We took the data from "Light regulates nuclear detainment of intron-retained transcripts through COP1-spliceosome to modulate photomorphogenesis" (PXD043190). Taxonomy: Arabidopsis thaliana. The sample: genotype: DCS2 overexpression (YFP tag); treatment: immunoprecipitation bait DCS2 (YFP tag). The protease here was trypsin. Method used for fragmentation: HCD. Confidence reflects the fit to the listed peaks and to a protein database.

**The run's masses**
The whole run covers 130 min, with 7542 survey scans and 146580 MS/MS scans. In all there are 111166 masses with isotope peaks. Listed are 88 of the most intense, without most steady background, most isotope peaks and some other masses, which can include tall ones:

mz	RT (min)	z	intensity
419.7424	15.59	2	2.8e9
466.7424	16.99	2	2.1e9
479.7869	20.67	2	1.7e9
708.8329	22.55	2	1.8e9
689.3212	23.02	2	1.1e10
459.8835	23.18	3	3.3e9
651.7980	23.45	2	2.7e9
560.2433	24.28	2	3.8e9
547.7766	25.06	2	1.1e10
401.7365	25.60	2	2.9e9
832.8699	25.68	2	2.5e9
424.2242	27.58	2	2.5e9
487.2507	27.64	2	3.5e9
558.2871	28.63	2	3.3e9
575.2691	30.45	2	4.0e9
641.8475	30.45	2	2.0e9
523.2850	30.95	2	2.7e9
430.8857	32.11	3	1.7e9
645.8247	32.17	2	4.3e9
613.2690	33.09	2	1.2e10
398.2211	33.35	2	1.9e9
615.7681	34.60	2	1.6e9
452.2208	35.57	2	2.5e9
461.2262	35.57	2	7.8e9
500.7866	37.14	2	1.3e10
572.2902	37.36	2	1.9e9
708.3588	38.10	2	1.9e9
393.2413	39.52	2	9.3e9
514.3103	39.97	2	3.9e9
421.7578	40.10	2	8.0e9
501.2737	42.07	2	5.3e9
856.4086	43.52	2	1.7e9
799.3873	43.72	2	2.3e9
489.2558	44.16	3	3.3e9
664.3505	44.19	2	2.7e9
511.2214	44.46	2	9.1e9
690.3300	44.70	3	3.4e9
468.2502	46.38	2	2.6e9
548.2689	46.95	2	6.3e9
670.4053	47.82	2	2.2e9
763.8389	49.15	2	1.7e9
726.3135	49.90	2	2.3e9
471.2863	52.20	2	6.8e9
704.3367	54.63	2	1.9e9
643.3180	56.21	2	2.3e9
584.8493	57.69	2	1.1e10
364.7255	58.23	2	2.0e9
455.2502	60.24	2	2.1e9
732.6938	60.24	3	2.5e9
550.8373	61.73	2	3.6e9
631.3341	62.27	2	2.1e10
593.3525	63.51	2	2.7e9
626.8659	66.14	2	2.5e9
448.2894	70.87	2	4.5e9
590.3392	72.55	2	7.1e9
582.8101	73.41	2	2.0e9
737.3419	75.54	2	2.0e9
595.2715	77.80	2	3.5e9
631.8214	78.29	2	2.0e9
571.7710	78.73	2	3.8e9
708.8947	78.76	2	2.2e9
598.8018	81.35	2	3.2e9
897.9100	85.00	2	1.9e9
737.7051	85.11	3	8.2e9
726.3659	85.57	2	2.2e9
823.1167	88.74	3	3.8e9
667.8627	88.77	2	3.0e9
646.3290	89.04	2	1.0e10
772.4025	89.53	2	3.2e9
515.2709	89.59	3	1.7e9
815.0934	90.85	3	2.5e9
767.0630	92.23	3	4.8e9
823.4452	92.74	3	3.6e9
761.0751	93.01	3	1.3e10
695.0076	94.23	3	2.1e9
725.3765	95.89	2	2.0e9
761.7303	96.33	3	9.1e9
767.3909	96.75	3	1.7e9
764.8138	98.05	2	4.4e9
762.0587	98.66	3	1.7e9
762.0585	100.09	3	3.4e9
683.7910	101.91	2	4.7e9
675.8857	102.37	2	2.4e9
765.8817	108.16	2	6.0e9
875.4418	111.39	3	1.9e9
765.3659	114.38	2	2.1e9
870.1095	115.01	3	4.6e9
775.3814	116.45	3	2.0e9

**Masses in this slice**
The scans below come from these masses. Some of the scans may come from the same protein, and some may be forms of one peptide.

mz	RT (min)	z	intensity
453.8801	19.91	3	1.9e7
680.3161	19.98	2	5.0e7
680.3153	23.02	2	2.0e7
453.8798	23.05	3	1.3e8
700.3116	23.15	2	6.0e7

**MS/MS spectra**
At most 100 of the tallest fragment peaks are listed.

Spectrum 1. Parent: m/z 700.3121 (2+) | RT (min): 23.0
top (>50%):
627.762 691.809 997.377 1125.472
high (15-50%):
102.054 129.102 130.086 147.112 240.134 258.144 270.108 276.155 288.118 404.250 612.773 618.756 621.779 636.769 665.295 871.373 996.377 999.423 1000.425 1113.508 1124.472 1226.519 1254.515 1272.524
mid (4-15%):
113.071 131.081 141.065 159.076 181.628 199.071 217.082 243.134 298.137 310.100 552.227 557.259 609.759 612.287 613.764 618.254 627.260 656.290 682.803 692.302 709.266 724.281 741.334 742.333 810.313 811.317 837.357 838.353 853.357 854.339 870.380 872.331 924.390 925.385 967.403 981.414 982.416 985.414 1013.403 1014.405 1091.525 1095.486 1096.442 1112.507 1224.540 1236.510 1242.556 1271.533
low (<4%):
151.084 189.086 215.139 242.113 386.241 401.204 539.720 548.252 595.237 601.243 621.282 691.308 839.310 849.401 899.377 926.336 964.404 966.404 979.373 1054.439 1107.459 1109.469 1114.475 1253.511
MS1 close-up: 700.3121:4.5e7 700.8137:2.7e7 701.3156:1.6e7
Shortlist:
1. ASELEEEADKEK + a sodium ion in place of a proton (+21.982 Da) (site open)	0.90
Source protein: DEAD-box ATP-dependent RNA helicase 35 (RH35, Q9LU46)
Peaks accounted for:
  102.054 immonium E
  129.102 y1-H2O
  130.086 y1-NH3
  131.081 a2
  141.065 b2-H2O
  147.112 y1
  159.076 b2
  189.086 internal SE-CO
  199.071 internal SE-H2O
  215.139 internal EL-CO
  217.082 internal SE
  243.134 internal EL
  258.144 y2-H2O
  270.108 b3-H2O
  276.155 y2
  288.118 b3
  386.241 y3-H2O
  401.204 b4
  404.250 y3
  552.227 b5
  618.254 b11-H2O++
  621.282 y10++
  627.260 b11++
  691.308 p-H2O++
  810.313 b7
  981.414 y8-H2O
  996.377 b9
  999.423 y8
  1095.486 y9-NH3
  1112.507 y9
  1124.472 b10
  1253.511 b11

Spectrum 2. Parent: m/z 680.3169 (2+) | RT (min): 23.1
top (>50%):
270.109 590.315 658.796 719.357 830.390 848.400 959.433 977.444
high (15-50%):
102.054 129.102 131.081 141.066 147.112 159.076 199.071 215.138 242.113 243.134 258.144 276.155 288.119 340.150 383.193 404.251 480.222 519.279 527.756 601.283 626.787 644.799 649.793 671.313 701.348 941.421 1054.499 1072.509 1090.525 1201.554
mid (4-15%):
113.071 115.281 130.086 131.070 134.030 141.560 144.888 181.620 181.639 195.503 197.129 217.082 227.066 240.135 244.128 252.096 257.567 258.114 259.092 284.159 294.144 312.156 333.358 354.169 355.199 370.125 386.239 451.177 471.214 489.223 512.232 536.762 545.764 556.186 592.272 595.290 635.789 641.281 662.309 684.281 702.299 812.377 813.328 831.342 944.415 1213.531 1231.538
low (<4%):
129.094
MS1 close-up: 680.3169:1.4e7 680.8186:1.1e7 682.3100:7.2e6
Against scan 1, this peptide measures about 39.99 Da lighter. Recurring here: that scan's b2, b3, y1, y2 and y3. Moved by the same mass, divided by the ion's charge: scan 1's b11 to 1213.531, y8 to 959.433, y9 to 1072.509, y10++ to 601.283.
Shortlist:
1. ASELEE(-h2o)EADKEK	0.50
2. ASELE(-h2o)EEADKEK	0.20
3. ASE(-h2o)LEEEADKEK	0.10
Same sequence; the site is what is uncertain.
Source protein: DEAD-box ATP-dependent RNA helicase 35 (RH35, Q9LU46)
Peaks accounted for (top candidate):
  102.054 immonium E
  129.102 y1-H2O
  130.086 y1-NH3
  131.081 a2
  141.066 b2-H2O
  147.112 y1
  159.076 b2
  199.071 internal SE-H2O
  215.138 internal EL-CO
  217.082 internal SE
  243.134 internal EL
  244.128 internal DK
  258.144 y2-H2O
  270.109 b3-H2O
  276.155 y2
  288.119 b3
  354.169 internal LEE(-h2o)
  370.125 internal EE(-h2o)E
  383.193 b4-H2O
  386.239 y3-H2O
  404.251 y3
  471.214 y8-H2O++
  480.222 y8++
  512.232 b5-H2O
  519.279 y4
  527.756 y9-H2O++
  536.762 y9++
  590.315 y5
  592.272 y10-H2O++
  601.283 y10++
  635.789 y11-H2O++
  641.281 b6
  644.799 y11++
  671.313 p-H2O++
  701.348 y6-H2O
  719.357 y6
  812.377 y7-H2O
  830.390 y7
  941.421 y8-H2O
  959.433 y8
  1054.499 y9-H2O
  1072.509 y9
  1201.554 y10
  1213.531 b11

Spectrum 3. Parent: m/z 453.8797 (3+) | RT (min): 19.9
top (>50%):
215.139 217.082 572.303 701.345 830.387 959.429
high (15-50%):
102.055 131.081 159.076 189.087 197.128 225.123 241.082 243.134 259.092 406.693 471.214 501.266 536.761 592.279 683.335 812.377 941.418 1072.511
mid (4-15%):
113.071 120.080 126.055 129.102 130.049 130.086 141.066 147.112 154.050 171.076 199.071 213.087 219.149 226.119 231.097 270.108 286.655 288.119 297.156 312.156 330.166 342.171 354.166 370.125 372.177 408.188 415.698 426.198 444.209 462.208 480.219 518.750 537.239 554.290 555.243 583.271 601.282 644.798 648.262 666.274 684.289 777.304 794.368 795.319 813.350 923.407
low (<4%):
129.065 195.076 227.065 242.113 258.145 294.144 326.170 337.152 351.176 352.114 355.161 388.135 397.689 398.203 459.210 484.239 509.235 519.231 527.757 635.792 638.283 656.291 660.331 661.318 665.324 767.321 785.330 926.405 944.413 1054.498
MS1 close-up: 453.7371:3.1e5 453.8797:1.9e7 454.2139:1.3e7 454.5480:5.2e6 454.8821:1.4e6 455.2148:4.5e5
Against scan 1, the neutral mass is about 39.99 Da lighter. The peaks in common include scan 1's b2, b3 and y1. Moved by the same mass, divided by the ion's charge: that scan's y8 to 959.429, y9 to 1072.511, y10++ to 601.282.
Shortlist:
1. ASELEEEAD(-h2o)KEK	0.65
2. ASELEEEADKE(-h2o)K	0.25
Same sequence; the site is what is uncertain.
Source protein: DEAD-box ATP-dependent RNA helicase 35 (RH35, Q9LU46)
Peaks accounted for (top candidate):
  102.055 immonium E
  129.102 y1-H2O
  130.086 y1-NH3
  131.081 a2
  141.066 b2-H2O
  147.112 y1
  159.076 b2
  189.087 internal SE-CO
  199.071 internal SE-H2O
  215.139 internal EL-CO
  217.082 internal SE
  225.123 internal EL-H2O
  226.119 internal D(-h2o)K
  231.097 internal EE-CO
  241.082 internal EE-H2O
  243.134 internal EL
  258.145 y2-H2O
  259.092 internal EE
  270.108 b3-H2O
  286.655 y5++
  288.119 b3
  297.156 internal AD(-h2o)K
  312.156 internal SEL-H2O
  330.166 internal SEL
  337.152 internal D(-h2o)KE-H2O
  342.171 y6-H2O++
  351.176 y6++
  354.166 internal ELE-H2O
  355.161 internal D(-h2o)KE
  370.125 internal EEE-H2O
  372.177 internal ELE
  388.135 internal EEE
  406.693 y7-H2O++
  415.698 y7++
  426.198 internal EAD(-h2o)K
  459.210 internal SELE
  471.214 y8-H2O++
  480.219 y8++
  484.239 y4-NH3
  501.266 y4
  527.757 y9-H2O++
  536.761 y9++
  554.290 y5-H2O
  572.303 y5
  592.279 y10-H2O++
  601.282 y10++
  635.792 y11-H2O++
  644.798 y11++
  683.335 y6-H2O
  701.345 y6
  812.377 y7-H2O
  830.387 y7
  941.418 y8-H2O
  959.429 y8
  1054.498 y9-H2O
  1072.511 y9

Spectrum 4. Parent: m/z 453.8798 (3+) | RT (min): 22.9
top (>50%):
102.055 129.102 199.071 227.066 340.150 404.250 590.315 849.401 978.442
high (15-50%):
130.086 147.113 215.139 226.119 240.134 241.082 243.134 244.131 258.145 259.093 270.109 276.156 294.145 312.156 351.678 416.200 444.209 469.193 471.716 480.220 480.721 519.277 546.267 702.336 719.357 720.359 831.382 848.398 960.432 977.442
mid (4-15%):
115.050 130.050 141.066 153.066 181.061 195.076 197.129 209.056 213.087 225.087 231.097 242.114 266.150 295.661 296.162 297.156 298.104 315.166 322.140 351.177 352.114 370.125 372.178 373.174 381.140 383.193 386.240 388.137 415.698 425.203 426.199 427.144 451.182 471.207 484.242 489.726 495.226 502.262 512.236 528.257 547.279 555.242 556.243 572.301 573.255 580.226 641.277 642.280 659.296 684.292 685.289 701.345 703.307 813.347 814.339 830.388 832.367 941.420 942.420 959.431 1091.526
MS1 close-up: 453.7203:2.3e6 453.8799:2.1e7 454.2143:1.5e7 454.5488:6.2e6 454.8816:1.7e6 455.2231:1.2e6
Shortlist:
1. ASELE(-h2o)EEADKEK	0.45
2. AS(-h2o)ELEEEADKEK	0.15
3. ASELEE(-h2o)EADKEK	0.15
4. ASE(-h2o)LEEEADKEK	0.10
Same sequence; the site is what is uncertain.
Source protein: DEAD-box ATP-dependent RNA helicase 35 (RH35, Q9LU46)
Peaks accounted for (top candidate):
  102.055 immonium E
  129.102 y1-H2O
  130.086 y1-NH3
  141.066 b2-H2O
  147.113 y1
  258.145 y2-H2O
  270.109 b3-H2O
  276.156 y2
  295.661 y5++
  315.166 internal ADK
  351.177 y6-H2O++
  352.114 internal E(-h2o)EE-H2O
  370.125 internal E(-h2o)EE
  373.174 internal DKE
  383.193 b4-H2O
  386.240 y3-H2O
  404.250 y3
  415.698 y7-H2O++
  444.209 internal EADK
  480.220 y8++
  484.242 a5
  512.236 b5
  519.277 y4
  572.301 y5-H2O
  590.315 y5
  641.277 b6
  701.345 y6-H2O
  702.336 y6-NH3
  719.357 y6
  830.388 y7-H2O
  848.398 y7
  941.420 y8-H2O
  959.431 y8

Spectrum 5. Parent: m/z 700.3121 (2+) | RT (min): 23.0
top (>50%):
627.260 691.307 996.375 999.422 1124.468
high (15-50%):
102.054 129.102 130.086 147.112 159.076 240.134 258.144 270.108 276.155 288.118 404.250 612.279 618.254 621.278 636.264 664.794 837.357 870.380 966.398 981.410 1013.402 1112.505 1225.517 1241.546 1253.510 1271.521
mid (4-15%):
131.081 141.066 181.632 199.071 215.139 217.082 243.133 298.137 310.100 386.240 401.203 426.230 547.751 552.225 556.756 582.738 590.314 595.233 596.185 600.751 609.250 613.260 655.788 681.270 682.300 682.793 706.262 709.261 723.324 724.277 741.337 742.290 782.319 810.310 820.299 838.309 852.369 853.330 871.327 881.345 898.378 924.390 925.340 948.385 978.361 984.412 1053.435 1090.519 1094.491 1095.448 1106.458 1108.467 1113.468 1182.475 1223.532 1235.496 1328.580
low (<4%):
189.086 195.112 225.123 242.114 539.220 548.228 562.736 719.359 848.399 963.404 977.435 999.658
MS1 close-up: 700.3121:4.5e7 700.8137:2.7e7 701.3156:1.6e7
Same precursor as scan 1 and at about the same time. Recurring here: that scan's b11, b11++, y1, y2, y3, y8, y9 and y10++.
Shortlist:
1. ASELEEEADKEK + a sodium ion in place of a proton (+21.982 Da) (site open)	0.90
Source protein: DEAD-box ATP-dependent RNA helicase 35 (RH35, Q9LU46)
Peaks accounted for:
  102.054 immonium E
  129.102 y1-H2O
  130.086 y1-NH3
  131.081 a2
  141.066 b2-H2O
  147.112 y1
  159.076 b2
  189.086 internal SE-CO
  199.071 internal SE-H2O
  215.139 internal EL-CO
  217.082 internal SE
  225.123 internal EL-H2O
  243.133 internal EL
  258.144 y2-H2O
  270.108 b3-H2O
  276.155 y2
  288.118 b3
  386.240 y3-H2O
  401.203 b4
  404.250 y3
  547.751 y9-H2O++
  552.225 b5
  556.756 y9++
  562.736 b10++
  590.314 y5
  618.254 b11-H2O++
  621.278 y10++
  627.260 b11++
  655.788 y11-H2O++
  664.794 y11++
  681.270 b6
  691.307 p-H2O++
  719.359 y6
  782.319 a7
  810.310 b7
  848.399 y7
  881.345 b8
  978.361 b9-H2O
  981.410 y8-H2O
  996.375 b9
  999.422 y8
  1094.491 y9-H2O
  1106.458 b10-H2O
  1112.505 y9
  1124.468 b10
  1223.532 y10-H2O
  1225.517 a11
  1235.496 b11-H2O
  1241.546 y10
  1253.510 b11
  1328.580 y11

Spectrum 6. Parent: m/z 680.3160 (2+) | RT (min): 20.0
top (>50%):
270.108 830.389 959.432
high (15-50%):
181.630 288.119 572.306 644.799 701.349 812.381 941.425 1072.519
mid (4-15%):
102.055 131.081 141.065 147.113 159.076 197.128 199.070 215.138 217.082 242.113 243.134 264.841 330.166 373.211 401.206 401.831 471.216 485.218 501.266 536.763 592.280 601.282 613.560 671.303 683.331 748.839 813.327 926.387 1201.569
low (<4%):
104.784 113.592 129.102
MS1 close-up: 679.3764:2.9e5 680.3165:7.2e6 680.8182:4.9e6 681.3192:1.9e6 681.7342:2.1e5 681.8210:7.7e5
Relative to scan 1, the neutral mass is about 39.99 Da lighter. The peaks in common include scan 1's b2, b3, b4 and y1. Moved by the same mass, divided by the ion's charge: that scan's y8 to 959.432, y9 to 1072.519, y10++ to 601.282.
Shortlist:
1. ASELEEEAD(-h2o)KEK	0.60
2. ASELEEEADKE(-h2o)K	0.25
Same sequence; the site is what is uncertain.
Source protein: DEAD-box ATP-dependent RNA helicase 35 (RH35, Q9LU46)
Peaks accounted for (top candidate):
  102.055 immonium E
  129.102 y1-H2O
  131.081 a2
  141.065 b2-H2O
  147.113 y1
  159.076 b2
  199.070 internal SE-H2O
  215.138 internal EL-CO
  217.082 internal SE
  243.134 internal EL
  270.108 b3-H2O
  288.119 b3
  330.166 internal SEL
  373.211 a4
  401.206 b4
  471.216 y8-H2O++
  501.266 y4
  536.763 y9++
  572.306 y5
  592.280 y10-H2O++
  601.282 y10++
  644.799 y11++
  671.303 p-H2O++
  683.331 y6-H2O
  701.349 y6
  812.381 y7-H2O
  830.389 y7
  941.425 y8-H2O
  959.432 y8
  1072.519 y9
  1201.569 y10

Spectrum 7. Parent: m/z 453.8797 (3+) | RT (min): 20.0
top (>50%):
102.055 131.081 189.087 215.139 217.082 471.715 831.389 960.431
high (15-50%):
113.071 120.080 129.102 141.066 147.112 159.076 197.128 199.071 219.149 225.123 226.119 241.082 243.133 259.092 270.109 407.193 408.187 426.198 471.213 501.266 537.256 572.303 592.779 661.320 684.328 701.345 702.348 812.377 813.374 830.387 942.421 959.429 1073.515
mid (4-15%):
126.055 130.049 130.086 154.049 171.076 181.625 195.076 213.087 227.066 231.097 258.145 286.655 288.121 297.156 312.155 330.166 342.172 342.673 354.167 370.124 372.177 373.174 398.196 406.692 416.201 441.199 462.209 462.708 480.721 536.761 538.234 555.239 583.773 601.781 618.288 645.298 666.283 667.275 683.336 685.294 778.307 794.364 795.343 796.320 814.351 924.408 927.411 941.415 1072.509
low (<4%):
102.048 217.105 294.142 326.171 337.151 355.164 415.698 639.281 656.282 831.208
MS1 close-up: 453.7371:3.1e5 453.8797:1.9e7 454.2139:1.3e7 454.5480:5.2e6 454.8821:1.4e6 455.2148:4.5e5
Against scan 1, this peptide measures about 39.99 Da lighter. The peaks in common include that scan's b2, b3 and y1. Shifted by that mass: scan 1's y8 to 959.429, y9 to 1072.509.
Shortlist:
1. ASELEEEAD(-h2o)KEK	0.60
2. ASELEEEADKE(-h2o)K	0.30
Same sequence; the site is what is uncertain.
Source protein: DEAD-box ATP-dependent RNA helicase 35 (RH35, Q9LU46)
Peaks accounted for (top candidate):
  102.055 immonium E
  129.102 y1-H2O
  130.086 y1-NH3
  131.081 a2
  141.066 b2-H2O
  147.112 y1
  159.076 b2
  258.145 y2-H2O
  270.109 b3-H2O
  286.655 y5++
  288.121 b3
  297.156 internal AD(-h2o)K
  312.155 internal SEL-H2O
  330.166 internal SEL
  342.172 y6-H2O++
  354.167 internal ELE-H2O
  372.177 internal ELE
  406.692 y7-H2O++
  415.698 y7++
  426.198 internal EAD(-h2o)K
  471.213 y8-H2O++
  501.266 y4
  536.761 y9++
  572.303 y5
  683.336 y6-H2O
  701.345 y6
  812.377 y7-H2O
  830.387 y7
  941.415 y8-H2O
  959.429 y8
  1072.509 y9

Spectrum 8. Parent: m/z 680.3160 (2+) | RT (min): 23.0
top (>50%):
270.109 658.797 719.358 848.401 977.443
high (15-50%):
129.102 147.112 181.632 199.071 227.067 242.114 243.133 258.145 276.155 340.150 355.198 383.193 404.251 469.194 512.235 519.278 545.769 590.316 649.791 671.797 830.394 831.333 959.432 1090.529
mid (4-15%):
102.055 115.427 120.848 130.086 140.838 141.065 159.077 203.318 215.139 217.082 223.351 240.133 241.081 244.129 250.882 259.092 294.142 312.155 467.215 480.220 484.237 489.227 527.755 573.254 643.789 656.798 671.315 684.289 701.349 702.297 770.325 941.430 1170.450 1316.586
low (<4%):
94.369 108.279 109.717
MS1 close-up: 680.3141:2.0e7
Relative to scan 1, the neutral mass is about 39.99 Da lighter. Recurring here: scan 1's b2, y1, y2 and y3. Shifted by that mass: that scan's b5 to 512.235, b7 to 770.325.
Shortlist:
1. ASE(-h2o)LEEEADKEK	0.60
2. AS(-h2o)ELEEEADKEK	0.30
Same sequence; the site is what is uncertain.
Source protein: DEAD-box ATP-dependent RNA helicase 35 (RH35, Q9LU46)
Peaks accounted for (top candidate):
  102.055 immonium E
  129.102 y1-H2O
  130.086 y1-NH3
  141.065 b2-H2O
  147.112 y1
  159.077 b2
  199.071 internal SE(-h2o)
  215.139 internal LE-CO
  241.081 internal EE-H2O
  242.114 a3
  243.133 internal LE
  244.129 internal DK
  258.145 y2-H2O
  259.092 internal EE
  270.109 b3
  276.155 y2
  312.155 internal SE(-h2o)L
  355.198 a4
  383.193 b4
  404.251 y3
  480.220 y8-H2O++
  484.237 a5
  489.227 y8++
  512.235 b5
  519.278 y4
  545.769 y9++
  590.316 y5
  671.315 p-H2O++
  701.349 y6-H2O
  719.358 y6
  770.325 b7
  830.394 y7-H2O
  848.401 y7
  959.432 y8-H2O
  977.443 y8
  1090.529 y9

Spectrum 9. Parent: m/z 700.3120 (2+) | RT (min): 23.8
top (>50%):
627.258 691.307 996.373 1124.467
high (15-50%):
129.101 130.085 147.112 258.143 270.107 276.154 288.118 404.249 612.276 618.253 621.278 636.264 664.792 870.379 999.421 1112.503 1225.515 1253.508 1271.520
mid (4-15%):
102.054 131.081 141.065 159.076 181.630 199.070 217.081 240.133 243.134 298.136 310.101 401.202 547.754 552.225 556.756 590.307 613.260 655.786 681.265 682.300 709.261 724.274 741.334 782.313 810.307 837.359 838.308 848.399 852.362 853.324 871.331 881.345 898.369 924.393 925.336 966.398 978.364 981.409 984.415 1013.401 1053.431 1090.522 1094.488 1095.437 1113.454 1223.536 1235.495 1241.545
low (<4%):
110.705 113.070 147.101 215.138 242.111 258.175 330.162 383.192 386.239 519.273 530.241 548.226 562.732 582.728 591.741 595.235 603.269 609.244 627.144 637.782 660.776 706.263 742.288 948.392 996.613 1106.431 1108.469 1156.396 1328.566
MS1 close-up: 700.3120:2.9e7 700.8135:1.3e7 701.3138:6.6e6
The same precursor as scan 1. A modification may sit on another residue here, which would move the fragments between the two sites. Shared peaks include scan 1's b11, b11++, y1, y2, y3, y8, y9 and y10++.
Shortlist:
1. ASELEEEADKEK with a sodium ion in place of a proton (+21.982 Da); the site is not settled	0.90
Source protein: DEAD-box ATP-dependent RNA helicase 35 (RH35, Q9LU46)
Peaks accounted for:
  102.054 immonium E
  129.101 y1-H2O
  130.085 y1-NH3
  131.081 a2
  141.065 b2-H2O
  147.112 y1
  159.076 b2
  199.070 internal SE-H2O
  215.138 internal EL-CO
  217.081 internal SE
  243.134 internal EL
  258.143 y2-H2O
  270.107 b3-H2O
  276.154 y2
  288.118 b3
  330.162 internal SEL
  383.192 b4-H2O
  386.239 y3-H2O
  401.202 b4
  404.249 y3
  519.273 y4
  530.241 b5
  547.754 y9-H2O++
  556.756 y9++
  562.732 b10++
  590.307 y5
  612.276 y10-H2O++
  618.253 b11-H2O++
  621.278 y10++
  627.258 b11++
  655.786 y11-H2O++
  664.792 y11++
  691.307 p-H2O++
  741.334 y6
  782.313 a7
  810.307 b7
  852.362 y7-H2O
  870.379 y7
  881.345 b8
  978.364 b9-H2O
  981.409 y8-H2O
  996.373 b9
  999.421 y8
  1094.488 y9-H2O
  1112.503 y9
  1124.467 b10
  1223.536 y10-H2O
  1225.515 a11
  1235.495 b11-H2O
  1241.545 y10
  1253.508 b11
  1328.566 y11

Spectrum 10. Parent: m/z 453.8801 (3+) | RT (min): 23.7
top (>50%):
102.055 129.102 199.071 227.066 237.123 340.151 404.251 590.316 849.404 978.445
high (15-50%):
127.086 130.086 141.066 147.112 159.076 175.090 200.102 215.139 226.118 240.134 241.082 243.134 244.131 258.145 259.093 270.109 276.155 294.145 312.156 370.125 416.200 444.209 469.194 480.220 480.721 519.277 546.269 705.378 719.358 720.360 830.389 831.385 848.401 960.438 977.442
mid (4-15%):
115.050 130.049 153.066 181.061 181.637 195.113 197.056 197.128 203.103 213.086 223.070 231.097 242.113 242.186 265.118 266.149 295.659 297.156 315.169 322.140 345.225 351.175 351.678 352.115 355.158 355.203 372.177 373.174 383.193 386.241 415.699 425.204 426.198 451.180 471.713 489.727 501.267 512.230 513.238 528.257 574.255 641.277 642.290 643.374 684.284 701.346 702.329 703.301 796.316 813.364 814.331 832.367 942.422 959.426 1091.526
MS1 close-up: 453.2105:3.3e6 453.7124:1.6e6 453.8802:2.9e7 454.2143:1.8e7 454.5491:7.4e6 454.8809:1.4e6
Shortlist: none found

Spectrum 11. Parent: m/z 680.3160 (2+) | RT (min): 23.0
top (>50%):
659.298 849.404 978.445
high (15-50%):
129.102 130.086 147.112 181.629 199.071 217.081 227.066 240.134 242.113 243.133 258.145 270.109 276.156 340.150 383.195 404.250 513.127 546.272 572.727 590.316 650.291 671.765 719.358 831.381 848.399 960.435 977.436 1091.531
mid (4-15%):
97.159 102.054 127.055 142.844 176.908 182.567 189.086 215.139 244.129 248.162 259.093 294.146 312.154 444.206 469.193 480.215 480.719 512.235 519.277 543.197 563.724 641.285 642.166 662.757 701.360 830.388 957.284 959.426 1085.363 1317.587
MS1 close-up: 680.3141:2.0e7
Relative to scan 9, the neutral mass is about 39.99 Da lighter. Recurring here: that scan's y1, y2, y3, y4 and y5.
Shortlist:
1. AS(-h2o)ELEEEADKEK	0.70
2. ASE(-h2o)LEEEADKEK	0.15
Same sequence; the site is what is uncertain.
Source protein: DEAD-box ATP-dependent RNA helicase 35 (RH35, Q9LU46)
Peaks accounted for (top candidate):
  102.054 immonium E
  129.102 y1-H2O
  130.086 y1-NH3
  147.112 y1
  242.113 a3
  258.145 y2-H2O
  270.109 b3
  276.156 y2
  294.146 internal S(-h2o)EL-H2O
  312.154 internal S(-h2o)EL
  383.195 b4
  404.250 y3
  444.206 internal EADK
  480.215 y8-H2O++
  512.235 b5
  519.277 y4
  590.316 y5
  641.285 b6
  719.358 y6
  830.388 y7-H2O
  831.381 y7-NH3
  848.399 y7
  959.426 y8-H2O
  977.436 y8

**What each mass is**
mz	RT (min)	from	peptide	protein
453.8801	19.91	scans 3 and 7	ASELEEEAD(-h2o)KEK (site uncertain)	RH35
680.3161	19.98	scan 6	ASELEEEAD(-h2o)KEK (site uncertain)	RH35
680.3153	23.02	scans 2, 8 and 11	AS(-h2o)ELEEEADKEK (site uncertain)	RH35
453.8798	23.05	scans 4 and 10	ASELE(-h2o)EEADKEK (site uncertain)	RH35
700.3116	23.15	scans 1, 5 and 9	ASELEEEADKEK plus a sodium ion in place of a proton (+21.982 Da), site not determined	RH35